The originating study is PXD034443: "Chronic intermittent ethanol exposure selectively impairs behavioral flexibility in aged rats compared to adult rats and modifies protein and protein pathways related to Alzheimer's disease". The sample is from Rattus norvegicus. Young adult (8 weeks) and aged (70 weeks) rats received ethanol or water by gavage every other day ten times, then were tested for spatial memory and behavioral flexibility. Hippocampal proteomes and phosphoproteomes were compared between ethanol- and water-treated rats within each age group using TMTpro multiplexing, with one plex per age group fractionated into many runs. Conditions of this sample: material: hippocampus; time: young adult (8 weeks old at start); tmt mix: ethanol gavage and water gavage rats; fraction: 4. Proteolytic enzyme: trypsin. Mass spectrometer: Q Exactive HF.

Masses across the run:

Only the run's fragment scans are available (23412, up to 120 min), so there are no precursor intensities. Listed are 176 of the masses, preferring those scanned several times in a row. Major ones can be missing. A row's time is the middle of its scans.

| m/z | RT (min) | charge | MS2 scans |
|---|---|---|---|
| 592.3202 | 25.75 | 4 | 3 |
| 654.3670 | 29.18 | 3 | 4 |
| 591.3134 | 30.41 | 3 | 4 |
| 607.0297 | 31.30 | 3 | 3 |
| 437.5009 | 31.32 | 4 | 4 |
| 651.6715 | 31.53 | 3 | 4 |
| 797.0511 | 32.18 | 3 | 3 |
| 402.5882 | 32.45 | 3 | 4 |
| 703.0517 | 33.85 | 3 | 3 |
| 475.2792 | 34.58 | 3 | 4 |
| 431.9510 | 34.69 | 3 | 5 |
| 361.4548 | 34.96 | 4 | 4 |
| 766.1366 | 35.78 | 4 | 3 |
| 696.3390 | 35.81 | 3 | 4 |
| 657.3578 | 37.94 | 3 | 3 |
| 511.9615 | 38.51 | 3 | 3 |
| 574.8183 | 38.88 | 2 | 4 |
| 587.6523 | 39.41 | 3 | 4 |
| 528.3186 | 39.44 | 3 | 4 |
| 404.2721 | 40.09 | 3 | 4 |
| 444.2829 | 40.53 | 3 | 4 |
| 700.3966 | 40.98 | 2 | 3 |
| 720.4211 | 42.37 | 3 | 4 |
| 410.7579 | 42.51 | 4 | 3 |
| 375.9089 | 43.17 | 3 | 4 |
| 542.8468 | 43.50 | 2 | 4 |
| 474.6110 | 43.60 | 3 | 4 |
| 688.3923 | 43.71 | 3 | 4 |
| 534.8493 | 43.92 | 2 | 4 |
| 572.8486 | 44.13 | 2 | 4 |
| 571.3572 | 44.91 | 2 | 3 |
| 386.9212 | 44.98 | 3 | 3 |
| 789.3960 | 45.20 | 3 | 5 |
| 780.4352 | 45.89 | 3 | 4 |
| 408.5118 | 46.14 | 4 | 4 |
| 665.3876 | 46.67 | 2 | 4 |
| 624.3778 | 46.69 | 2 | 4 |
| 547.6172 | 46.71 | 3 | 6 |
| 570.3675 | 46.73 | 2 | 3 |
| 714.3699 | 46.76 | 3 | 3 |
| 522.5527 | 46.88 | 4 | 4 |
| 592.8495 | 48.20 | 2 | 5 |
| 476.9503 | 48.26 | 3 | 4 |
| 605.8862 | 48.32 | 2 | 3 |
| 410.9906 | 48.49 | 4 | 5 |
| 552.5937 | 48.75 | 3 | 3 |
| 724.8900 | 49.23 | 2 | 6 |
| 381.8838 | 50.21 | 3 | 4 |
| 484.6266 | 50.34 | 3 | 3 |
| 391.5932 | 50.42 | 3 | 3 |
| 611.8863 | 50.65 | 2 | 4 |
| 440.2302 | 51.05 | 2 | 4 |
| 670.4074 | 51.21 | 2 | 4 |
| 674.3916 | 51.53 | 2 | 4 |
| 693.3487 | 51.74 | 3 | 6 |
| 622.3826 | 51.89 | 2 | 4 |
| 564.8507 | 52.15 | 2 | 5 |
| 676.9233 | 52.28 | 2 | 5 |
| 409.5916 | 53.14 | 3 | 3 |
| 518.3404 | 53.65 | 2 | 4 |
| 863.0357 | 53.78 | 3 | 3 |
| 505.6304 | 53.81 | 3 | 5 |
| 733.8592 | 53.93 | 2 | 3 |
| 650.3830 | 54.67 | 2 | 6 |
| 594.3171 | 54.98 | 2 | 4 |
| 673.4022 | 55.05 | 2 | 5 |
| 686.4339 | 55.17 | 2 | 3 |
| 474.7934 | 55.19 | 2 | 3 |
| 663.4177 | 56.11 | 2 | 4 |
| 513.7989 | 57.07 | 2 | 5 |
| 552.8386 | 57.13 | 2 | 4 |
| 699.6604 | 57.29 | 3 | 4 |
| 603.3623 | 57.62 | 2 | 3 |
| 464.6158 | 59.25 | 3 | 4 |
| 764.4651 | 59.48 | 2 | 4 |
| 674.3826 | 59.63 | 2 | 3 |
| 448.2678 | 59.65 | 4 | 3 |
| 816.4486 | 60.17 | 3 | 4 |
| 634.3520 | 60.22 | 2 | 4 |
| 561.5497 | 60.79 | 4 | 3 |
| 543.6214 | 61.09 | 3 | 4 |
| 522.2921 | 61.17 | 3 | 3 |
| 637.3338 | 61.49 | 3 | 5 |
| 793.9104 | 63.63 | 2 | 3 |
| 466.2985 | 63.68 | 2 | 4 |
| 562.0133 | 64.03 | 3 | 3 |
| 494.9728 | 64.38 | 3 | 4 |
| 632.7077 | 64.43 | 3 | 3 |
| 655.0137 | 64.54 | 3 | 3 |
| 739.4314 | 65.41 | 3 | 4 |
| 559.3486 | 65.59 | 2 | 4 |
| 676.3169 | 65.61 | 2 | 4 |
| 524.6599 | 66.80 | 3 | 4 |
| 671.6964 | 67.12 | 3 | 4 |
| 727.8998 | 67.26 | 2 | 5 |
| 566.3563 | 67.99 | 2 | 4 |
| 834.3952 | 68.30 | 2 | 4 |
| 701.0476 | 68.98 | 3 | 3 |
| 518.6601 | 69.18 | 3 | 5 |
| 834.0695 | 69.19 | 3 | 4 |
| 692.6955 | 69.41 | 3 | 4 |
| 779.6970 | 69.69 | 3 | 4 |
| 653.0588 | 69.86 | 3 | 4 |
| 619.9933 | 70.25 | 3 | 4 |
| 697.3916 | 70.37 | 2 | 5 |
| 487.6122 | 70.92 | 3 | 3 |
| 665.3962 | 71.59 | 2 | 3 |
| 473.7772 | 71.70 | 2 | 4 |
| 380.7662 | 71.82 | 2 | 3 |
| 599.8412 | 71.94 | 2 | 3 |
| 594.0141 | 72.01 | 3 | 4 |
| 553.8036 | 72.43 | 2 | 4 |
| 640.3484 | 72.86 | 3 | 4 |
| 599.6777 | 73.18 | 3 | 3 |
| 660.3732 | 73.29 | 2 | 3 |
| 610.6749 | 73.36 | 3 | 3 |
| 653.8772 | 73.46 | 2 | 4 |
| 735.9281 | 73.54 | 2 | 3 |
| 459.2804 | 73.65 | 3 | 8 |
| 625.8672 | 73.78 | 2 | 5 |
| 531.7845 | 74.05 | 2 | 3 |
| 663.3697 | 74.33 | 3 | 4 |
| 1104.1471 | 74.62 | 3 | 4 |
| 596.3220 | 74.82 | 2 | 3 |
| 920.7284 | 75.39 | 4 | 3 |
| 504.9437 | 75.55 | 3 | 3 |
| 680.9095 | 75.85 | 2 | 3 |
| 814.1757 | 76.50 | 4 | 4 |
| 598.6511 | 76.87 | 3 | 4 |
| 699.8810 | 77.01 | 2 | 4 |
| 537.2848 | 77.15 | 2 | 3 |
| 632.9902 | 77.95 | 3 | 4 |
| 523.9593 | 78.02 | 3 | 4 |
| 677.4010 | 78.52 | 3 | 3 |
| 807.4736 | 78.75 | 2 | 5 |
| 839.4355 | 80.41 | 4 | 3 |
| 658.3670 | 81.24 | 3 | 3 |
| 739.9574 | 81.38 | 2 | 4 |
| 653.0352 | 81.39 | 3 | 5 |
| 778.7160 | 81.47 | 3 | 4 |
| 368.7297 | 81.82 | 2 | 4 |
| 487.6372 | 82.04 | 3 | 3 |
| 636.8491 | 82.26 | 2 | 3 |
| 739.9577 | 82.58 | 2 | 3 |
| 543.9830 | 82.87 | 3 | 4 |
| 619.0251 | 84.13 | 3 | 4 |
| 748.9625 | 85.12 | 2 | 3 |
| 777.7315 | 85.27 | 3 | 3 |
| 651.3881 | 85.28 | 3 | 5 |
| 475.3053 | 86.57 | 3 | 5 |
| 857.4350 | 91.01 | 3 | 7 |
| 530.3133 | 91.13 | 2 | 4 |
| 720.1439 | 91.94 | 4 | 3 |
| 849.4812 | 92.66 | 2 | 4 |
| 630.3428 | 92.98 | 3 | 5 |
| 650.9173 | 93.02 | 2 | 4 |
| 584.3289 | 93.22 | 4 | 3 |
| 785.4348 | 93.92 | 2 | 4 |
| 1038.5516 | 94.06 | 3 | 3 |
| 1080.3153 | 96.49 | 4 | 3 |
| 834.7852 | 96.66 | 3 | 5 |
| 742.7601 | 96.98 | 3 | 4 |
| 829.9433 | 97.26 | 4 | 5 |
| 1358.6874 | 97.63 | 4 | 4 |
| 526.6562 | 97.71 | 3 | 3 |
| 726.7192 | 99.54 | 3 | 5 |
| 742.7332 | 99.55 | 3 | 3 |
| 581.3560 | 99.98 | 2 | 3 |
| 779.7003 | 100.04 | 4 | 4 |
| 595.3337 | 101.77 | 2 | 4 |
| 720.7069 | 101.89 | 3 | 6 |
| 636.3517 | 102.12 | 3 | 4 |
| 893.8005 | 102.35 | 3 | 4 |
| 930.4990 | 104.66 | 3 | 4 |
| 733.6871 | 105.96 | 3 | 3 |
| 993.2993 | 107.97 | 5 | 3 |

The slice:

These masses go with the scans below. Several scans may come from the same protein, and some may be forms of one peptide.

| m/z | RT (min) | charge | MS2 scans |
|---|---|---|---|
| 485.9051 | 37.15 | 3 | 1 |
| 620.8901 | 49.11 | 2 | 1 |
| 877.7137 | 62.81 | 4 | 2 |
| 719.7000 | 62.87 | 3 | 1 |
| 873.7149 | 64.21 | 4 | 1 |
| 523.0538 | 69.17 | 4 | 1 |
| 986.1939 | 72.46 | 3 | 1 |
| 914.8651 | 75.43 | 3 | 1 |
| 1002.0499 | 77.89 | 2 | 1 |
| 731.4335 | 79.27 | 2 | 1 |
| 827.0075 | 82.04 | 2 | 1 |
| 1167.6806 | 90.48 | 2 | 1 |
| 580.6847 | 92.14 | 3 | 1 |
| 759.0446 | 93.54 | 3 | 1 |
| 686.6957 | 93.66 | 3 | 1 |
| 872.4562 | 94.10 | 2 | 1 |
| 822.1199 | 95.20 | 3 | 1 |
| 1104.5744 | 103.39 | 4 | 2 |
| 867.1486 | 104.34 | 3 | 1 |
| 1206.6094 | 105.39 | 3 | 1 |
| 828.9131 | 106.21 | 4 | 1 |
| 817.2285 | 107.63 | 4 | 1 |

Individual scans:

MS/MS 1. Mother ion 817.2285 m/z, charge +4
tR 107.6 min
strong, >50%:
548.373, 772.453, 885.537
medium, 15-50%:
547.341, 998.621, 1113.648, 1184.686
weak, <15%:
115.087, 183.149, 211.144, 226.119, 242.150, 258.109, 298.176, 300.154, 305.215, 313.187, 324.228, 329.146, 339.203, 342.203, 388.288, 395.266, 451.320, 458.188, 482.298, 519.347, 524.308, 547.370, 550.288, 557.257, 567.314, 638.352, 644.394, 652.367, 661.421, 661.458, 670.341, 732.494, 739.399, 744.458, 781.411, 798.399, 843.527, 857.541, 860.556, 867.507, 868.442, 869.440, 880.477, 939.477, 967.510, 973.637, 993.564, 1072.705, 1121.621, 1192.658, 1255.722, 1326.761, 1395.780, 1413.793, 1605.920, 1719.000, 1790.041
Labelled peaks:
y1 +K(tmtpro): 451.320
y2 +P: 548.373
y3 +L: 661.458
y4 +A: 732.494
y5 +Q: 860.556
y6 +L: 973.637
y7 +V: 1072.705
b2 +(tmtpro)-EI: 547.341
b3 +P: 644.394
b4 +Q: 772.453
b5 +L: 885.537
b6 +L: 998.621
b7 +D: 1113.648
b8 +A: 1184.686
b9 +A: 1255.722
b10 +A: 1326.761
b11 +S: 1413.793
y5-NH3: 843.527
b11-H2O: 1395.780
b13-H2O: 1605.920
b14-H2O: 1719.000
b15-H2O: 1790.041
a2: 519.347
a4: 744.458
a5: 857.541
int IP-CO: 183.149
int IP: 211.144
int PQ: 226.119
int QL: 242.150
int EQ: 258.109
int SPL: 298.176
int LDA: 300.154
int LQA: 313.187
int PLI: 324.228
int AEQ: 329.146
int IPQ: 339.203
int LLD: 342.203
int PLIA: 395.266
int AEQE: 458.188
int PLIAE: 524.308
int PQLLD: 567.314
int PQLLDA: 638.352
int PLIAEQ: 652.367
intact tag: 305.215
Suggested sequence: (tmtpro)-EIPQLLDAAASPLIAEQEVLQALPK(tmtpro), probability 99%
Protein: Neutral cholesterol ester hydrolase 1 (Nceh1, B2GV54)

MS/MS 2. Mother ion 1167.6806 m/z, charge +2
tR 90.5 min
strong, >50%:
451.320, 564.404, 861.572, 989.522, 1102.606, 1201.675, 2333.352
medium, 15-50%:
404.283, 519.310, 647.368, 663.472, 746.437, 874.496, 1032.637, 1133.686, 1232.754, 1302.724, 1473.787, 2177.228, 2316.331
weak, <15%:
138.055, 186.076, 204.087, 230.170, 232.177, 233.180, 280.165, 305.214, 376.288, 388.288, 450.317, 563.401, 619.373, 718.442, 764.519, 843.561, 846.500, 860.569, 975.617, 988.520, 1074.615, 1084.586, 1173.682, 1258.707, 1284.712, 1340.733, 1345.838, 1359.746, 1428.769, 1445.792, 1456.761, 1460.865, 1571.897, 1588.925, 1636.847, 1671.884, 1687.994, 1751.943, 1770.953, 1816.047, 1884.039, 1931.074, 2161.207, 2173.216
Labelled peaks:
y1 +K(tmtpro): 451.320
y2 +I: 564.404
y3 +V: 663.472
y4 +T: 764.519
y5 +P: 861.572
y6 +N: 975.617
y7 +G: 1032.637
y8 +T: 1133.686
y9 +V: 1232.754
y10 +I: 1345.838
y11 +D: 1460.865
y12 +Q: 1588.925
y13 +V: 1687.994
y14 +Q: 1816.047
y15 +D: 1931.074
b1 +(tmtpro)-V: 404.283
b2 +D: 519.310
b3 +Q: 647.368
b4 +V: 746.437
b5 +Q: 874.496
b6 +D: 989.522
b7 +I: 1102.606
b8 +V: 1201.675
b9 +T: 1302.724
b10 +G: 1359.746
b11 +N: 1473.787
b13 +PT: 1671.884
b14 +V: 1770.953
b15 +I: 1884.039
y5-H2O: 843.561
y12-NH3: 1571.897
b9-H2O: 1284.712
b11-NH3: 1456.761
a1: 376.288
a3: 619.373
a4: 718.442
a5: 846.500
a7: 1074.615
a8: 1173.682
a11: 1445.792
intact tag: 305.214
Suggested sequence: (tmtpro)-VDQVQDIVTGNPTVIK(tmtpro), probability 99%
Protein: IQ motif containing GTPase activating protein 2 (Iqgap2, A0A8I6AM38)

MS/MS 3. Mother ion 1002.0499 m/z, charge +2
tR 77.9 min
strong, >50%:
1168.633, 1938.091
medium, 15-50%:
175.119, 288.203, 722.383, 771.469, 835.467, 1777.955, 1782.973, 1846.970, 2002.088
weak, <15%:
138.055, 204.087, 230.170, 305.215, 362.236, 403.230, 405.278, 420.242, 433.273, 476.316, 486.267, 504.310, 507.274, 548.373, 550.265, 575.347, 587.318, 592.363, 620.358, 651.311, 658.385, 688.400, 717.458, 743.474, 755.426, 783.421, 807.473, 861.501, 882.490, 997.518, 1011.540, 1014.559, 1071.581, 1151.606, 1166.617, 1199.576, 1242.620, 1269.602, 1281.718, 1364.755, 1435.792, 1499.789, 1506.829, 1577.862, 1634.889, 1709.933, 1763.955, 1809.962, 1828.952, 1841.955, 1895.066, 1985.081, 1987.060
Labelled peaks:
y1 +R: 175.119
y2 +I: 288.203
y6: 688.400
y9 +PQT: 1014.559
y10 +G: 1071.581
y11 +P: 1168.633
y12 +I: 1281.718
y14 +AM(ox): 1499.789
b1 +(tmtpro)-G: 362.236
b2 +A: 433.273
b3 +A: 504.310
b4 +A: 575.347
b5 +M(ox): 722.383
b6 +I: 835.467
y11-NH3: 1151.606
y13-CH4SO: 1364.755
y14-CH4SO: 1435.792
y15-CH4SO: 1506.829
y16-CH4SO: 1577.862
b5-CH4SO: 658.385
b6-CH4SO: 771.469
a2: 405.278
a3: 476.316
a6: 807.473
intact tag: 305.215
Suggested sequence: (tmtpro)-GAAAM(ox)IPGPQTVATEIR, probability 99%
Protein: Band 4.1-like protein 1 (Epb41l1, Q9WTP0)

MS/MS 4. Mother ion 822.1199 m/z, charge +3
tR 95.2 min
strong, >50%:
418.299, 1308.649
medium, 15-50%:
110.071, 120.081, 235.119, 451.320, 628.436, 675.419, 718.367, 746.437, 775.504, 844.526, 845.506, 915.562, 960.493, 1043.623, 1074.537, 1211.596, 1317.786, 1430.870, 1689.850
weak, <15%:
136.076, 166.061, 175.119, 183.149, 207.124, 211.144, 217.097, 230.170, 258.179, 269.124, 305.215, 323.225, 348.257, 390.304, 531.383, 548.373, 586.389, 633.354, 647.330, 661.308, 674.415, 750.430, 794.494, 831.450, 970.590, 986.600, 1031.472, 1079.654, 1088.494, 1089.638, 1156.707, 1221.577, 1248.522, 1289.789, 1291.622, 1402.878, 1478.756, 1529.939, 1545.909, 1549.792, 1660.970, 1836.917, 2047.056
Labelled peaks:
y1 +R: 175.119
y5: 647.330
y6 +A: 718.367
y7 +I: 831.450
y8 +E: 960.493
y9 +N: 1074.537
y10 +H: 1211.596
y11 +P: 1308.649
y13 +GL: 1478.756
y14 +A: 1549.792
y16 +S(-h2o)A: 1689.850
y17 +F: 1836.917
y19 +PI: 2047.056
b1 +(tmtpro)-I: 418.299
b3 +PI: 628.436
b4 +F: 775.504
b5 +S(-h2o): 844.526
b6 +A: 915.562
b7 +A: 986.600
b8 +G: 1043.623
b9 +L: 1156.707
y11-NH3: 1291.622
a1: 390.304
int PI-CO: 183.149
int PH-CO: 207.124
int PI: 211.144
int FS(-h2o): 217.097
int PH: 235.119
int S(-h2o)AAG: 269.124
Imm-H: 110.071
Imm-F: 120.081
intact tag: 305.215
Suggested sequence: (tmtpro)-IPIFS(-h2o)AAGLPHNEIAAQIC(cam)R, probability 90%
Protein: V-type proton ATPase subunit B, brain isoform (Atp6v1b2, P62815)

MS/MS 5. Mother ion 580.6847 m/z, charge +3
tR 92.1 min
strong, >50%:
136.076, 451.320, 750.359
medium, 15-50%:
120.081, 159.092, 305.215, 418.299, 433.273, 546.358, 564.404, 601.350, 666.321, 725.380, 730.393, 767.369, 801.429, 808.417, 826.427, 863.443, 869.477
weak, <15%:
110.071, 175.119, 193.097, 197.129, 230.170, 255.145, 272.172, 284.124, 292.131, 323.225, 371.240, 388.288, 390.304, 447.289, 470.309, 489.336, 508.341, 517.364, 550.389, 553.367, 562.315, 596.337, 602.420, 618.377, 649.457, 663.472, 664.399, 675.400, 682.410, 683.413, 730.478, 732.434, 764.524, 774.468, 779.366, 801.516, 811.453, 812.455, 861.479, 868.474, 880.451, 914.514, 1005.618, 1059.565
Labelled peaks:
y1 +K(tmtpro): 451.320
y2 +L: 564.404
y3 +V: 663.472
y4 +T: 764.524
y7²⁺ +DIL: 553.367
b1 +(tmtpro)-Q: 433.273
b4 +SDD: 750.359
b5 +I: 863.443
b7-H2O: 1059.565
intact tag: 305.215
Suggested sequence: (tmtpro)-QSDDILTVLK(tmtpro), probability 99%
Protein: IQ motif containing GTPase activating protein 2 (Iqgap2, A0A8I6AM38)

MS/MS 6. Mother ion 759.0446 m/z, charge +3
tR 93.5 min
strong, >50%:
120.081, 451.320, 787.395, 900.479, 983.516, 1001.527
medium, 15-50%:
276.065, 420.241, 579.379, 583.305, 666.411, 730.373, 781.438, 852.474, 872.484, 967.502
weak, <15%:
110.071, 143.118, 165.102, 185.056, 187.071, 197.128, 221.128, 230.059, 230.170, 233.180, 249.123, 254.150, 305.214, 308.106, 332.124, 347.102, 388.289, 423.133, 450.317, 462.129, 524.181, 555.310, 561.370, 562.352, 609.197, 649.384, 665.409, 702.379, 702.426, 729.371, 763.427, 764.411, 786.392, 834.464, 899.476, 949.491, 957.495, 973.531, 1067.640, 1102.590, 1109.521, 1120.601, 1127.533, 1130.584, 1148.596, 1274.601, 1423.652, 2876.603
Labelled peaks:
y1 +K(tmtpro): 451.320
y2 +Q: 579.379
y3 +S: 666.411
y4 +D: 781.438
y5 +A: 852.474
y6 +D: 967.502
y7 +C(cam): 1127.533
y8 +F: 1274.601
b1 +(tmtpro)-D: 420.241
b2 +Y: 583.305
b3 +F: 730.373
b4 +G: 787.395
b5 +L: 900.479
b6 +T: 1001.527
b7 +F: 1148.596
b9 +C(cam)D: 1423.652
y2-H2O: 561.370
y2-NH3: 562.352
y3-NH3: 649.384
y4-H2O: 763.427
y4-NH3: 764.411
y5-H2O: 834.464
y6-H2O: 949.491
y7-H2O: 1109.521
b6-H2O: 983.516
b7-H2O: 1130.584
a2: 555.310
a3: 702.379
a5: 872.484
a6: 973.531
a7: 1120.601
int DA: 187.071
int TF-CO: 221.128
int TF: 249.123
int C(cam)D: 276.065
int FC(cam): 308.106
int C(cam)DA: 347.102
int FC(cam)D: 423.133
int C(cam)DAD: 462.129
int TFC(cam)D: 524.181
Imm-F: 120.081
intact tag: 305.214
Suggested sequence: (tmtpro)-DYFGLTFC(cam)DADSQK(tmtpro), probability 99%
Protein: Band 4.1-like protein 1 (Epb41l1, Q9WTP0)

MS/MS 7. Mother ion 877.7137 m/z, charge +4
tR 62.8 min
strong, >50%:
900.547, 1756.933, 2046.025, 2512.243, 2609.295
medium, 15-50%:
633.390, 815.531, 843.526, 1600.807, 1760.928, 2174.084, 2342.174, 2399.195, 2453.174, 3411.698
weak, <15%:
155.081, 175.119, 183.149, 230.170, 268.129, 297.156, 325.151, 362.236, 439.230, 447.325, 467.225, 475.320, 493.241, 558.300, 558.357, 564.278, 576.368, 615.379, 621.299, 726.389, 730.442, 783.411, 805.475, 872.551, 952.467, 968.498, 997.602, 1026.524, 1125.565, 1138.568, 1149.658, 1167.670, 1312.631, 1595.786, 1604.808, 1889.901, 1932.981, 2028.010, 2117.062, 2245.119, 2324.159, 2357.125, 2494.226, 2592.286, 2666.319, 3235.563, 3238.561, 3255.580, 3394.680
Labelled peaks:
y1 +R: 175.119
y6: 558.300
y8 +PA: 726.389
y9 +G: 783.411
y13: 1125.565
b1 +(tmtpro)-G: 362.236
b2 +L: 475.320
b3 +T: 576.368
b4 +G: 633.390
b5 +P: 730.442
b6 +I: 843.526
b7 +G: 900.547
b8 +P: 997.602
b10 +P(ox)G: 1167.670
y23-NH3: 2324.159
y25-NH3: 2494.226
b3-H2O: 558.357
b4-H2O: 615.379
b10-H2O: 1149.658
a2: 447.325
a6: 815.531
a7: 872.551
int GPP(ox): 268.129
int GPP(ox)G: 325.151
int PSGPAG: 467.225
Suggested sequence: (tmtpro)-GLTGPIGPP(ox)GP(ox)AGAP(ox)GDK(tmtpro)GETGPSGPAGPTGAR, probability 35%
Protein: Collagen alpha-1(I) chain (Col1a1, P02454), if the peptide is right

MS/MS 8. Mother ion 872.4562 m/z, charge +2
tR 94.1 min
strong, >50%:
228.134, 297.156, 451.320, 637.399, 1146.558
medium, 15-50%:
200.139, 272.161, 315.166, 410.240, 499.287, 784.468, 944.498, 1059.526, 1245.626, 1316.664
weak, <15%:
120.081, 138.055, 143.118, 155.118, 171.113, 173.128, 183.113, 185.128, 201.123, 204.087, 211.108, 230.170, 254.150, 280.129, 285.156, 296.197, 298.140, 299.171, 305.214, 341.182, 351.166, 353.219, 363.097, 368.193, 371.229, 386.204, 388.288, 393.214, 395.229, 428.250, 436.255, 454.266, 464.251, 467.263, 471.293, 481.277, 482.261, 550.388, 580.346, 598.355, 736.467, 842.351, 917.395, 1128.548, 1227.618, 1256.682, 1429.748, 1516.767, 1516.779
Labelled peaks:
y1 +K(tmtpro): 451.320
y2 +W: 637.399
y3 +F: 784.468
y4 +C(cam): 944.498
y5 +D: 1059.526
y6 +S: 1146.558
y7 +V: 1245.626
y8 +A: 1316.664
y9 +L: 1429.748
y10 +S: 1516.779
b2 +NL: 228.134
b3 +S: 315.166
b4 +L: 428.250
b5 +A: 499.287
b6 +V: 598.355
y6-H2O: 1128.548
y7-H2O: 1227.618
b2-NH3: 211.108
b3-H2O: 297.156
b3-NH3: 298.140
b4-H2O: 410.240
b5-H2O: 481.277
b5-NH3: 482.261
b6-H2O: 580.346
a2: 200.139
a5: 471.293
int AV-CO: 143.118
int AV: 171.113
int LS-CO: 173.128
int LS-H2O: 183.113
int LA: 185.128
int LS: 201.123
int SLA-H2O: 254.150
int SLA: 272.161
int SDC(cam): 363.097
int SLAV: 371.229
Imm-F: 120.081
intact tag: 305.214
Suggested sequence: NLSLAVSDC(cam)FWK(tmtpro), probability 99%
Protein: Dynamin-like GTPase OPA1, mitochondrial (Opa1, Q2TA68)

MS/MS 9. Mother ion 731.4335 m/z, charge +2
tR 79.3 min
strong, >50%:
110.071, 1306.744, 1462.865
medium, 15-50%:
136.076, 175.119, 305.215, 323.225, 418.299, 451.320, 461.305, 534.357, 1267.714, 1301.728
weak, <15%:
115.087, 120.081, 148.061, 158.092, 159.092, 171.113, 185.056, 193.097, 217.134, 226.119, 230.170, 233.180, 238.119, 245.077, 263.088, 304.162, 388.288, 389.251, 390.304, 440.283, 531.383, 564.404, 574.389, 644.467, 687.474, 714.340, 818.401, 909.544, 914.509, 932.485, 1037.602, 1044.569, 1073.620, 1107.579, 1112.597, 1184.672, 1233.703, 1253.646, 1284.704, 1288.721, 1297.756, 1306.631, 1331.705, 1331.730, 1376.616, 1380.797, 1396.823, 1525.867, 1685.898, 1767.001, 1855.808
Labelled peaks:
y1 +R: 175.119
y3 +LT: 389.251
y7: 818.401
y9 +LI: 1044.569
b1 +(tmtpro)-I: 418.299
b2 +L: 531.383
b3 +I: 644.467
b7: 1073.620
y1-NH3: 158.092
a1: 390.304
intact tag: 305.215
Suggested sequence: (tmtpro)-ILIGNEELTR, probability 90%
Protein: THO complex subunit 1 (Thoc1, A0ABK0LAE4)

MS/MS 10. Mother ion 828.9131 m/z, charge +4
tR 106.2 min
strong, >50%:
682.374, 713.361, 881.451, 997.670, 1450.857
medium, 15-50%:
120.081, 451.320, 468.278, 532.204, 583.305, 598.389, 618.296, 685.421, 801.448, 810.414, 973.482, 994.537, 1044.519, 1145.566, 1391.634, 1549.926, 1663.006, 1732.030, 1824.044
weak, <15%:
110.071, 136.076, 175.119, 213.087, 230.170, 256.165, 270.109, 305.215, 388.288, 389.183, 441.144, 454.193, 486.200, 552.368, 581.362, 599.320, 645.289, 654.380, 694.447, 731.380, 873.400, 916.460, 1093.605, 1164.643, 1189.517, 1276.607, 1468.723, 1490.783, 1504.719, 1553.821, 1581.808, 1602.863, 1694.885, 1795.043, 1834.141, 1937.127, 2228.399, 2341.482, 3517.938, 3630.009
Labelled peaks:
y1 +R: 175.119
y5: 618.296
y6 +I: 731.380
y8 +GQ: 916.460
y9 +G: 973.482
y10 +A: 1044.519
y11 +T: 1145.566
y12 +M: 1276.607
y13 +D: 1391.634
y14 +I: 1504.719
b1 +(tmtpro)-Y: 468.278
b2 +M: 599.320
b3 +N: 713.361
b4 +P: 810.414
b5 +A: 881.451
b6 +I: 994.537
b7 +V: 1093.605
b8 +A: 1164.643
int PDG: 270.109
int PDGFD: 532.204
int PDGFDI: 645.289
Imm-F: 120.081
Imm-Y: 136.076
intact tag: 305.215
Suggested sequence: (tmtpro)-YMNPAIVAPDGFDIIDMTAGGQINSNQR, probability 99%
Protein: IQ motif containing GTPase activating protein 2 (Iqgap2, A0A8I6AM38)

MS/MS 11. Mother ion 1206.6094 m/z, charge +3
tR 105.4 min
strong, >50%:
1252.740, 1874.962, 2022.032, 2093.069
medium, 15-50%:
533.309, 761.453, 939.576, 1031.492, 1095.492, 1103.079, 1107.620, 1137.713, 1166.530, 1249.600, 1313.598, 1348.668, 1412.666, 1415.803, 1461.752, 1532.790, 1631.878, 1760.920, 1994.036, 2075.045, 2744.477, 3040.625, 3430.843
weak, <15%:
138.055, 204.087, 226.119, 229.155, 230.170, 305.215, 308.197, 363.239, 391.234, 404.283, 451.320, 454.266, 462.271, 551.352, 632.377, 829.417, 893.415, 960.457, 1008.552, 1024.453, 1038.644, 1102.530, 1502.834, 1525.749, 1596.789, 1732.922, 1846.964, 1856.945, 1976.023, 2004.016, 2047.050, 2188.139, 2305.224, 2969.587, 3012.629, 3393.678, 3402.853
Labelled peaks:
y8: 893.415
y9 +M: 1024.453
y10 +A: 1095.492
y11 +A: 1166.530
y12 +F: 1313.598
y13 +V: 1412.666
y14 +I: 1525.749
y15 +A: 1596.789
b3 +(tmtpro)-SK(tmtpro)D: 939.576
b4 +V: 1038.644
b5 +V: 1137.713
b6 +D: 1252.740
b7 +Y: 1415.803
b8 +S: 1502.834
b9 +E: 1631.878
b10 +E: 1760.920
b11 +N: 1874.962
b12 +F: 2022.032
b13 +A: 2093.069
b15 +IV: 2305.224
y8-CH4SO: 829.417
y9-CH4SO: 960.457
y10-CH4SO: 1031.492
y11-CH4SO: 1102.530
y12-CH4SO: 1249.600
y13-CH4SO: 1348.668
y14-CH4SO: 1461.752
y15-CH4SO: 1532.790
b11-H2O: 1856.945
b12-H2O: 2004.016
b13-H2O: 2075.045
b14-H2O: 2188.139
a10: 1732.922
a11: 1846.964
a12: 1994.036
intact tag: 305.215
Suggested sequence: (tmtpro)-SK(tmtpro)DVVDYSEENFAIVFAAMGVNM(ox)ETAR, probability 98%
Protein: V-type proton ATPase subunit B, brain isoform (Atp6v1b2, P62815)

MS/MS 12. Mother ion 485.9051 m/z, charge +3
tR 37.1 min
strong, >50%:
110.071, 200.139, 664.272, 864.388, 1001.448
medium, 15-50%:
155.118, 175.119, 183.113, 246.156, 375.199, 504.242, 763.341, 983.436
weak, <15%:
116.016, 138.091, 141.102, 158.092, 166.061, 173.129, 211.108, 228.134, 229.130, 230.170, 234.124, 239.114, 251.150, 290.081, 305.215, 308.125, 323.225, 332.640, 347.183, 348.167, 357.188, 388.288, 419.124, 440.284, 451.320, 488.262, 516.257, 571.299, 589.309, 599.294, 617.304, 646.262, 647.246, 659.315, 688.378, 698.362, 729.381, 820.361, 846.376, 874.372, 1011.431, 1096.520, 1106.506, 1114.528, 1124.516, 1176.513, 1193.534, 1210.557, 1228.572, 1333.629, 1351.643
Labelled peaks:
y1 +R: 175.119
y2 +A: 246.156
y3 +E: 375.199
y4 +E: 504.242
y5 +C(cam): 664.272
y5²⁺: 332.640
y6 +V: 763.341
y7 +T: 864.388
y8 +H: 1001.448
y9 +L: 1114.528
y10 +N: 1228.572
b2 +NL: 228.134
b10: 1210.557
y1-NH3: 158.092
y2-NH3: 229.130
y3-H2O: 357.188
y5-H2O: 646.262
y5-NH3: 647.246
y7-H2O: 846.376
y8-H2O: 983.436
y9-H2O: 1096.520
b2-NH3: 211.108
b10-NH3: 1193.534
a2: 200.139
int HT: 239.114
int LH: 251.150
int C(cam)E: 290.081
int C(cam)EE: 419.124
Imm-H: 110.071
Suggested sequence: NLNLHTVC(cam)EEAR, probability 99%
Protein: Lipoyl synthase, mitochondrial (Lias, Q5XIH4)

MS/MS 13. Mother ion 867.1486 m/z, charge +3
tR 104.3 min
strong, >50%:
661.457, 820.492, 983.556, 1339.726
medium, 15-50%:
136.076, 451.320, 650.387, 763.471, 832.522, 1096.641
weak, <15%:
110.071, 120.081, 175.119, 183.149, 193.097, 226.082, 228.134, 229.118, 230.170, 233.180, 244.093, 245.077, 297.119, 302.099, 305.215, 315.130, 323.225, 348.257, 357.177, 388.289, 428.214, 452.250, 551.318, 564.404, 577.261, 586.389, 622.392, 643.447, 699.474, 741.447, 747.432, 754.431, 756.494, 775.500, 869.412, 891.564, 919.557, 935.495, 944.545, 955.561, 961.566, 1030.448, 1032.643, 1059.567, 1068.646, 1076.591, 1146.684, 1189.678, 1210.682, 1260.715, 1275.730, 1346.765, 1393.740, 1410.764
Labelled peaks:
y1 +K(tmtpro): 451.320
y2 +L: 564.404
y3 +P: 661.457
y4 +N: 775.500
y5 +G: 832.522
y6 +E: 961.566
y7 +D: 1076.591
y8 +I: 1189.678
y9 +A: 1260.715
b1 +(tmtpro)-M(ox): 452.250
b2 +V: 551.318
b3 +V: 650.387
b4 +L: 763.471
b5 +G: 820.492
b6 +Y: 983.556
b7 +I: 1096.641
b8 +N: 1210.682
b9 +E: 1339.726
b10 +A: 1410.764
y3-H2O: 643.447
y6-NH3: 944.545
y7-NH3: 1059.567
b3-CH4SO: 586.389
b4-CH4SO: 699.474
b5-CH4SO: 756.494
b6-CH4SO: 919.557
b7-CH4SO: 1032.643
b8-CH4SO: 1146.684
b9-CH4SO: 1275.730
b10-CH4SO: 1346.765
b10-NH3: 1393.740
a3: 622.392
a6: 955.561
a7: 1068.646
int NE-H2O: 226.082
int IN: 228.134
int ID: 229.118
int NE: 244.093
int DE: 245.077
int NEA-H2O: 297.119
int DEG: 302.099
int NEA: 315.130
int INE: 357.177
int INEA: 428.214
Imm-Y: 136.076
intact tag: 305.215
Suggested sequence: (tmtpro)-M(ox)VVLGYINEAIDEGNPLK(tmtpro), probability 99%
Protein: IQ motif containing GTPase activating protein 2 (Iqgap2, A0A8I6AM38)

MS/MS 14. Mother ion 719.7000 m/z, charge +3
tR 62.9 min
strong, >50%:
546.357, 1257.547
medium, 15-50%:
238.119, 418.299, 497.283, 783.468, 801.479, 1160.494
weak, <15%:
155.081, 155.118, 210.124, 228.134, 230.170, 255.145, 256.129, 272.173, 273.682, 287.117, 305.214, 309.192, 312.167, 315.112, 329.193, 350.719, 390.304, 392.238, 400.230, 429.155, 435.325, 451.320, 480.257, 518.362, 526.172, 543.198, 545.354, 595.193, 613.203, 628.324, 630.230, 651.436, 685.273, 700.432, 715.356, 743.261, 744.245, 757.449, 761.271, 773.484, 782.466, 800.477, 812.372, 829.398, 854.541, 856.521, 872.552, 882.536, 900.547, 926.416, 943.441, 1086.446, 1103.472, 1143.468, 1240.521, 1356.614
Labelled peaks:
y2 +PR: 272.173
y3 +G: 329.193
y4 +A: 400.230
y5 +P: 497.283
y6 +M: 628.324
y7 +S: 715.356
y8 +N: 829.398
y9 +N: 943.441
y10 +C(cam): 1103.472
y11 +G: 1160.494
y12 +P: 1257.547
y13 +V: 1356.614
b1 +(tmtpro)-I: 418.299
b2 +Q: 546.357
b4 +PG: 700.432
b5 +T: 801.479
b6 +V: 900.547
y2-NH3: 255.145
y3-NH3: 312.167
y5-NH3: 480.257
y8-NH3: 812.372
y9-NH3: 926.416
y10-NH3: 1086.446
y11-NH3: 1143.468
y12-NH3: 1240.521
b5-H2O: 783.468
b6-H2O: 882.536
a1: 390.304
a2: 518.362
a5: 773.484
a6: 872.552
int PG: 155.081
int PGT-H2O: 238.119
int PGT: 256.129
int PGC(cam): 315.112
int PGC(cam)N: 429.155
int PGC(cam)NN: 543.198
int PGC(cam)NNS: 630.230
intact tag: 305.214
Suggested sequence: (tmtpro)-IQPGTVPGC(cam)NNSMPAGPR, probability 99%
Protein: Phospholipid phosphatase-related protein type 4 (Plppr4, Q7TMB7)

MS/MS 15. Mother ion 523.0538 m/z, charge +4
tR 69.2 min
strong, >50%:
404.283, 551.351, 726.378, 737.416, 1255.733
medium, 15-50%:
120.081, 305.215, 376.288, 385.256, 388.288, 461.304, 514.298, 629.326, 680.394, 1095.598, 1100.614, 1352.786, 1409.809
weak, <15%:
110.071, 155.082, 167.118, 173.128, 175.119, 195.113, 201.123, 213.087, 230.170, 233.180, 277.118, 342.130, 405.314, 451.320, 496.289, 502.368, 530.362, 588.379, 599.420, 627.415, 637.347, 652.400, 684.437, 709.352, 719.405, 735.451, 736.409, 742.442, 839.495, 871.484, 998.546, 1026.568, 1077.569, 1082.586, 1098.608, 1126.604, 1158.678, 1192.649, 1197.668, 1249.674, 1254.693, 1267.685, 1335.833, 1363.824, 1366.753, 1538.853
Labelled peaks:
y1 +R: 175.119
y3 +PL: 385.256
y4 +E: 514.298
y5 +D: 629.326
y6 +P: 726.378
y7 +K(tmtpro): 1158.678
y8 +P: 1255.733
y9 +P: 1352.786
y10 +G: 1409.809
y11 +E: 1538.853
b1 +(tmtpro)-V: 404.283
b2 +F: 551.351
b3 +E: 680.394
b4 +G: 737.416
b7 +PPK(tmtpro): 1363.824
y4-H2O: 496.289
y6-NH3: 709.352
b4-H2O: 719.405
a1: 376.288
a3: 652.400
a7: 1335.833
int GP: 155.082
int PP-CO: 167.118
int PP: 195.113
int PD: 213.087
int FE: 277.118
int PDE: 342.130
int PK(tmtpro)-CO: 502.368
int PK(tmtpro): 530.362
int PPK(tmtpro): 627.415
int GPPK(tmtpro): 684.437
int PK(tmtpro)PD: 742.442
int PPK(tmtpro)PD: 839.495
int PK(tmtpro)PDE: 871.484
Imm-F: 120.081
intact tag: 305.215
Suggested sequence: (tmtpro)-VFEGPPK(tmtpro)PDEPLR, probability 99%
Protein: Neutral cholesterol ester hydrolase 1 (Nceh1, B2GV54)

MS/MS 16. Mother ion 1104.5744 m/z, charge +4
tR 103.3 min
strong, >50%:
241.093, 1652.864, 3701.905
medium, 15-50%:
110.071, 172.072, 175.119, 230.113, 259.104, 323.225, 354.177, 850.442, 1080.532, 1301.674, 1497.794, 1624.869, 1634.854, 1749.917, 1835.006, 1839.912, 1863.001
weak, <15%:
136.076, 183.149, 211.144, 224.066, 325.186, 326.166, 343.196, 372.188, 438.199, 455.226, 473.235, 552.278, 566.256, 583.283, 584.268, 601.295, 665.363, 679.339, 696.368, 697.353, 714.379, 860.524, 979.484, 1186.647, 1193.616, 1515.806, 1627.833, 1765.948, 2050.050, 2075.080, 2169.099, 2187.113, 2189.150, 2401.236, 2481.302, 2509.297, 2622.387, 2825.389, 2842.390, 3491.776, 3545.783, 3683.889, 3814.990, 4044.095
Labelled peaks:
y1 +R: 175.119
y4 +YVD: 552.278
y5 +I: 665.363
y7 +GQ: 850.442
y8 +E: 979.484
y9 +T: 1080.532
y10 +I: 1193.616
y14: 1627.833
y16 +PD: 1839.912
y18 +PI: 2050.050
y19 +H: 2187.113
y21 +IT: 2401.236
y25: 2842.390
y3-NH3: 372.188
y19-H2O: 2169.099
int ITQ-H2O: 325.186
int ITQ: 343.196
Imm-H: 110.071
Imm-Y: 136.076
Suggested sequence: (tmtpro)-NGSITQIPILTMPNDDITHPIPDLTGYITEGQIYVDR, probability 90%
Protein: V-type proton ATPase subunit B, brain isoform (Atp6v1b2, P62815)

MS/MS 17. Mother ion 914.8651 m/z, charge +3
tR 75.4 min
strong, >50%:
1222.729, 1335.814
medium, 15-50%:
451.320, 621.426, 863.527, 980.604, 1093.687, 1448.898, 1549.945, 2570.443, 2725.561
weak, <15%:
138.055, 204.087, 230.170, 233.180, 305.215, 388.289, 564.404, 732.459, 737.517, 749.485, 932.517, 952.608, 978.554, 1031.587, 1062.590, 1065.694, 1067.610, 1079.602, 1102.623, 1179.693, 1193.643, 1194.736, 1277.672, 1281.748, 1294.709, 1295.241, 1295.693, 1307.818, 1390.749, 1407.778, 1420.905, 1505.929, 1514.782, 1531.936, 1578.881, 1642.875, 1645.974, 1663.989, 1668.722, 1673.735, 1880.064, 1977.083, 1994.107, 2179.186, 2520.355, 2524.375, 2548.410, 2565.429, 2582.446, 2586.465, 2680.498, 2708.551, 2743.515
Labelled peaks:
y1 +K(tmtpro): 451.320
y2 +I: 564.404
y3 +G: 621.426
y4 +Q: 749.485
y5 +N: 863.527
y6 +D: 978.554
y7 +T: 1079.602
y8 +N: 1193.643
y10 +LT: 1407.778
b1 +(tmtpro)-K(tmtpro): 737.517
b4 +GGE: 980.604
b5 +I: 1093.687
b6 +E: 1222.729
b7 +I: 1335.814
b8 +L: 1448.898
b9 +T: 1549.945
b10 +N: 1663.989
b12 +TD: 1880.064
b13 +N: 1994.107
b15 +QG: 2179.186
y4-NH3: 732.459
y9-NH3: 1277.672
y10-NH3: 1390.749
b9-H2O: 1531.936
b10-H2O: 1645.974
b13-NH3: 1977.083
a4: 952.608
a5: 1065.694
a6: 1194.736
a7: 1307.818
a8: 1420.905
intact tag: 305.215
Suggested sequence: (tmtpro)-K(tmtpro)GGEIEILTNTDNQGIK(tmtpro), probability 99%
Protein: IQ motif containing GTPase activating protein 2 (Iqgap2, A0A8I6AM38)

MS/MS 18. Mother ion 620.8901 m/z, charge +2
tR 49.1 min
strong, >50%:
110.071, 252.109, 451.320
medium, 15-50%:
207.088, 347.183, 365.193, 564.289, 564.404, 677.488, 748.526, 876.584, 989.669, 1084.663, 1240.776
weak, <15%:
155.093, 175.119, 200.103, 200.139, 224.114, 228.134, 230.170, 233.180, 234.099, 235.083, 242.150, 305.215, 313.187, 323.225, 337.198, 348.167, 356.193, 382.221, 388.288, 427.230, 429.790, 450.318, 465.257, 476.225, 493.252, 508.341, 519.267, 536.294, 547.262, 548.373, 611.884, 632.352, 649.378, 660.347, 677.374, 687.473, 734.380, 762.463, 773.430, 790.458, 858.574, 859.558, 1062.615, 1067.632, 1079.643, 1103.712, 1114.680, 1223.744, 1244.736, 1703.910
Labelled peaks:
y1 +K(tmtpro): 451.320
y2 +L: 564.404
y3 +L: 677.488
y4 +A: 748.526
y5 +Q: 876.584
y6 +I: 989.669
y7 +N: 1103.712
b2 +HN: 252.109
b3 +I: 365.193
b4 +Q: 493.252
b5 +A: 564.289
b6 +L: 677.374
b7 +L: 790.458
y5-NH3: 859.558
b2-H2O: 234.099
b2-NH3: 235.083
b3-H2O: 347.183
b3-NH3: 348.167
b4-NH3: 476.225
b5-NH3: 547.262
b6-NH3: 660.347
b7-NH3: 773.430
a2: 224.114
a3: 337.198
a4: 465.257
a5: 536.294
a6: 649.378
a7: 762.463
precursor-H2O²⁺: 611.884
precursor: 1240.776
int QA: 200.103
int NI-CO: 200.139
int NI: 228.134
int IQ: 242.150
int IQA: 313.187
int NIQ: 356.193
int NIQA: 427.230
Imm-H: 110.071
intact tag: 305.215
Suggested sequence: HNIQALLK(tmtpro), probability 99%
Protein: cAMP-dependent protein kinase type I-alpha regulatory subunit (Prkar1a, P09456)

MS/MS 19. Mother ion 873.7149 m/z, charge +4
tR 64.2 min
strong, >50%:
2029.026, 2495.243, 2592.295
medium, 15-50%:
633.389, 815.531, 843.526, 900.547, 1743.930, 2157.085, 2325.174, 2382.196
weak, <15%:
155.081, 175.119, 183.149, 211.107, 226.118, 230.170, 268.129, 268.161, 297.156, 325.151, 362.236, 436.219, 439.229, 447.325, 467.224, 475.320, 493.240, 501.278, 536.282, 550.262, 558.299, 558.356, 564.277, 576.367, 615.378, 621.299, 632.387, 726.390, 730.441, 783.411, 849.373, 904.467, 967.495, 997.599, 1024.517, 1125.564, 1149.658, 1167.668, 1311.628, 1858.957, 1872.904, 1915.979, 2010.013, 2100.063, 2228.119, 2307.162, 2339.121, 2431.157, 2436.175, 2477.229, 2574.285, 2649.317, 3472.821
Labelled peaks:
y1 +R: 175.119
y5: 501.278
y6 +G: 558.299
y8 +PA: 726.390
y9 +G: 783.411
y11 +PS: 967.495
y12 +G: 1024.517
y13 +T: 1125.564
y15 +GE: 1311.628
y16 +K(tmtpro): 1743.930
y17 +D: 1858.957
y18 +G: 1915.979
y19 +P(ox): 2029.026
y20 +A: 2100.063
y21 +G: 2157.085
y22 +A: 2228.119
y23 +P: 2325.174
y24 +G: 2382.196
y25 +P(ox): 2495.243
y26 +P: 2592.295
y27 +G: 2649.317
b1 +(tmtpro)-G: 362.236
b2 +L: 475.320
b3 +T: 576.367
b4 +G: 633.389
b5 +P: 730.441
b6 +I: 843.526
b7 +G: 900.547
b8 +P: 997.599
b10 +P(ox)G: 1167.668
y23-H2O: 2307.162
y25-H2O: 2477.229
y26-H2O: 2574.285
b3-H2O: 558.356
b4-H2O: 615.378
b10-H2O: 1149.658
a2: 447.325
a6: 815.531
int GP: 155.081
int PP(ox): 211.107
int GPA: 226.118
int GPP(ox): 268.129
int PAGA: 297.156
int GPP(ox)G: 325.151
int PP(ox)GPA: 436.219
int P(ox)GPAGA: 467.224
int PP(ox)GPAG: 493.240
int P(ox)GDK(tmtpro)GE: 904.467
Suggested sequence: (tmtpro)-GLTGPIGPP(ox)GPAGAP(ox)GDK(tmtpro)GETGPSGPAGPTGAR, probability 90%
Protein: Collagen alpha-1(I) chain (Col1a1, P02454)

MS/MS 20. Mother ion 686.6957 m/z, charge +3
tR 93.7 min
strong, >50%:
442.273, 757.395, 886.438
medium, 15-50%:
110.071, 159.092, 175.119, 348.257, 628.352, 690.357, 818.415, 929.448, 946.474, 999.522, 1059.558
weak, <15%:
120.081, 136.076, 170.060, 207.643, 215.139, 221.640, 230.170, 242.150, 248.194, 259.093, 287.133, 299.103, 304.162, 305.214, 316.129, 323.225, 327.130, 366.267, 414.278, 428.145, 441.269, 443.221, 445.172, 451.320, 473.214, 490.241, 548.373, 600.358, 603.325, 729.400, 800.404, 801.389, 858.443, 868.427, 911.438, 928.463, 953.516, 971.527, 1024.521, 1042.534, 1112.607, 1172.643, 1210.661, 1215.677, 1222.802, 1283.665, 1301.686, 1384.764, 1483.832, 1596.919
Labelled peaks:
y1 +R: 175.119
y2 +E: 304.162
y3 +W: 490.241
y4 +L: 603.325
y5 +S: 690.357
y6 +Q: 818.415
y7 +Q: 946.474
y8 +L: 1059.558
y9 +I: 1172.643
y10 +E: 1301.686
b1 +(tmtpro)-H: 442.273
b1²⁺: 221.640
b2 +W: 628.352
b3 +E: 757.395
b4 +E: 886.438
b5 +I: 999.522
b6 +L: 1112.607
y2-NH3: 287.133
y3-NH3: 473.214
y6-H2O: 800.404
y6-NH3: 801.389
y7-H2O: 928.463
y7-NH3: 929.448
y8-NH3: 1042.534
y10-H2O: 1283.665
b4-H2O: 868.427
a1: 414.278
a2: 600.358
a3: 729.400
a4: 858.443
a5: 971.527
int LQ: 242.150
int EE: 259.093
int WE: 316.129
int WEE: 445.172
Imm-H: 110.071
Imm-W: 159.092
intact tag: 305.214
Suggested sequence: (tmtpro)-HWEEILQQSLWER, probability 99%
Protein: Dynamin-like GTPase OPA1, mitochondrial (Opa1, Q2TA68)

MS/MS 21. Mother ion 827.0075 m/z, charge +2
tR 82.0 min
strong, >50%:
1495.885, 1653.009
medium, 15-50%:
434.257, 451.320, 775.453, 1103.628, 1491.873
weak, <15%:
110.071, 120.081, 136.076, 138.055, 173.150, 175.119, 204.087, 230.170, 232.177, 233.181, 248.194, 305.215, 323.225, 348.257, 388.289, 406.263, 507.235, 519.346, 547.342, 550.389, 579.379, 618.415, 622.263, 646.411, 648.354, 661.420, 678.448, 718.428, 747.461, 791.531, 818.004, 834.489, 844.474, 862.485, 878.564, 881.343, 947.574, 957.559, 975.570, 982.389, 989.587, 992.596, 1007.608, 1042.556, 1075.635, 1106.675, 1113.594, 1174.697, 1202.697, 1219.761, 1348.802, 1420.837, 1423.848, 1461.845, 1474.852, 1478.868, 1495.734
Labelled peaks:
y1 +K(tmtpro): 451.320
y2 +V: 550.389
y3 +Q: 678.448
y4 +L: 791.531
y5 +S: 878.564
y6 +E: 1007.608
y7 +V: 1106.675
y8 +L: 1219.761
b1 +(tmtpro)-E: 434.257
b2 +L: 547.342
b3 +V: 646.411
b4 +E: 775.453
b5 +S: 862.485
b6 +L: 975.570
b7 +Q: 1103.628
b8 +V: 1202.697
y3-NH3: 661.420
y6-H2O: 989.587
b5-H2O: 844.474
b6-H2O: 957.559
a1: 406.263
a2: 519.346
a3: 618.415
a4: 747.461
a5: 834.489
a6: 947.574
a7: 1075.635
a8: 1174.697
precursor-H2O²⁺: 818.004
precursor: 1653.009
intact tag: 305.215
Suggested sequence: (tmtpro)-ELVESLQVK(tmtpro), probability 99%
Protein: Spermatogenesis-associated protein 2 (Spata2, Q66HP6)

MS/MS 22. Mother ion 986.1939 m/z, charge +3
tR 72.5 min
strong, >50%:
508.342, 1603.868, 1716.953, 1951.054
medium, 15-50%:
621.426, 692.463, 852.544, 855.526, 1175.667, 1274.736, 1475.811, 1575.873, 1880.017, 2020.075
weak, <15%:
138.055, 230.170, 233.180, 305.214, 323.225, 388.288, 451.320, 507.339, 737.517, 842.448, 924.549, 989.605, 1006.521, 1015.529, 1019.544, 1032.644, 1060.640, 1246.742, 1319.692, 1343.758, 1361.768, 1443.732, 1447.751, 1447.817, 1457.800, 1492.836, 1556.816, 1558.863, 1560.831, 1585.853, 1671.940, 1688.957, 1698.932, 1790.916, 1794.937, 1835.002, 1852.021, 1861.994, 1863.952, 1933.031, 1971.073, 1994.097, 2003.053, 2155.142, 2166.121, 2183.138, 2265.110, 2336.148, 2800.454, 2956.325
Labelled peaks:
y1 +K(tmtpro): 451.320
y2 +G: 508.342
y3 +I: 621.426
y4 +A: 692.463
y5 +Y: 855.526
y6 +C(triox): 1006.521
b1 +(tmtpro)-K(tmtpro): 737.517
b2 +D: 852.544
b3 +H: 989.605
b4 +A: 1060.640
b5 +D: 1175.667
b6 +V: 1274.736
b7 +S: 1361.768
b8 +N: 1475.811
b9 +Q: 1603.868
b10 +L: 1716.953
b11 +Y: 1880.017
b12 +A: 1951.054
b14 +C(triox)Y: 2265.110
b15 +A: 2336.148
b7-H2O: 1343.758
b8-H2O: 1457.800
b9-H2O: 1585.853
b10-H2O: 1698.932
b11-H2O: 1861.994
b12-H2O: 1933.031
a4: 1032.644
a6: 1246.742
a8: 1447.817
a9: 1575.873
a10: 1688.957
a11: 1852.021
intact tag: 305.214
Suggested sequence: (tmtpro)-K(tmtpro)DHADVSNQLYAC(triox)YAIGK(tmtpro), probability 90%
Protein: V-type proton ATPase subunit B, brain isoform (Atp6v1b2, P62815)

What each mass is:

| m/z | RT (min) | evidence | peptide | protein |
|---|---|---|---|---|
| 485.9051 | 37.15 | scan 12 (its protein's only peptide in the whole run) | NLNLHTVC(cam)EEAR | Lias (rests on one peptide) |
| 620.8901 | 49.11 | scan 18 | HNIQALLK(tmtpro) | Prkar1a |
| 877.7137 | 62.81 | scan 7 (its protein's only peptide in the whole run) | (tmtpro)-GLTGPIGPP(ox)GP(ox)AGAP(ox)GDK(tmtpro)GETGPSGPAGPTGAR (only a guess) | Col1a1, if the peptide is right (rests on one peptide) |
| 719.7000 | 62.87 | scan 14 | (tmtpro)-IQPGTVPGC(cam)NNSMPAGPR | Plppr4 |
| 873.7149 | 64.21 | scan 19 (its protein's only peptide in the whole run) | (tmtpro)-GLTGPIGPP(ox)GPAGAP(ox)GDK(tmtpro)GETGPSGPAGPTGAR | Col1a1 (rests on one peptide) |
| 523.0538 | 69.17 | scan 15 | (tmtpro)-VFEGPPK(tmtpro)PDEPLR | Nceh1 |
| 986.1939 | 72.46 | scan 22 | (tmtpro)-K(tmtpro)DHADVSNQLYAC(triox)YAIGK(tmtpro) | Atp6v1b2 |
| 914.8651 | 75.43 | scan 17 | (tmtpro)-K(tmtpro)GGEIEILTNTDNQGIK(tmtpro) | Iqgap2 |
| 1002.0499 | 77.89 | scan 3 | (tmtpro)-GAAAM(ox)IPGPQTVATEIR | Epb41l1 |
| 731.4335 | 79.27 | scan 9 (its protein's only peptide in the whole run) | (tmtpro)-ILIGNEELTR | Thoc1 (rests on one peptide) |
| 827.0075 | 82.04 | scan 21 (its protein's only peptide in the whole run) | (tmtpro)-ELVESLQVK(tmtpro) | Spata2 (rests on one peptide) |
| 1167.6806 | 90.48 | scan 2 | (tmtpro)-VDQVQDIVTGNPTVIK(tmtpro) | Iqgap2 |
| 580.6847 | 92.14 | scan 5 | (tmtpro)-QSDDILTVLK(tmtpro) | Iqgap2 |
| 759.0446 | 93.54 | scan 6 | (tmtpro)-DYFGLTFC(cam)DADSQK(tmtpro) | Epb41l1 |
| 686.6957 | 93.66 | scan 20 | (tmtpro)-HWEEILQQSLWER | Opa1 |
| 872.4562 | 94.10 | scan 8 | NLSLAVSDC(cam)FWK(tmtpro) | Opa1 |
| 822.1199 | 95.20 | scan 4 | (tmtpro)-IPIFS(-h2o)AAGLPHNEIAAQIC(cam)R | Atp6v1b2 |
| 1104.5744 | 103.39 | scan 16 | (tmtpro)-NGSITQIPILTMPNDDITHPIPDLTGYITEGQIYVDR | Atp6v1b2 |
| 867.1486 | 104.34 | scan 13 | (tmtpro)-M(ox)VVLGYINEAIDEGNPLK(tmtpro) | Iqgap2 |
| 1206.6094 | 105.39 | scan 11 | (tmtpro)-SK(tmtpro)DVVDYSEENFAIVFAAMGVNM(ox)ETAR | Atp6v1b2 |
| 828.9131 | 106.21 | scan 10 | (tmtpro)-YMNPAIVAPDGFDIIDMTAGGQINSNQR | Iqgap2 |
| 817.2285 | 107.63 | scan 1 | (tmtpro)-EIPQLLDAAASPLIAEQEVLQALPK(tmtpro) | Nceh1 |

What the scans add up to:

- Scans 1 and 15: 2 peptides of Neutral cholesterol ester hydrolase 1 (Nceh1, B2GV54). These scans cover residues 94-106 and 315-339 of its 408 residues.
- Scans 2, 5, 10, 13 and 17: 5 peptides of IQ motif containing GTPase activating protein 2 (Iqgap2, A0A8I6AM38). These scans cover residues 454-471, 553-562, 856-872, 951-966 and 1108-1135 of its 1575 residues.
- Scans 3 and 6: 2 peptides of Band 4.1-like protein 1 (Epb41l1, Q9WTP0). These scans cover residues 136-149 and 763-779 of its 879 residues.
- Scans 4, 11, 16 and 22: 4 peptides of V-type proton ATPase subunit B, brain isoform (Atp6v1b2, P62815). These scans cover residues 189-208, 216-242, 345-381 and 413-430 of its 511 residues.
- Scans 8 and 20: 2 peptides of Dynamin-like GTPase OPA1, mitochondrial (Opa1, Q2TA68). These scans cover residues 543-554 and 615-627 of its 960 residues.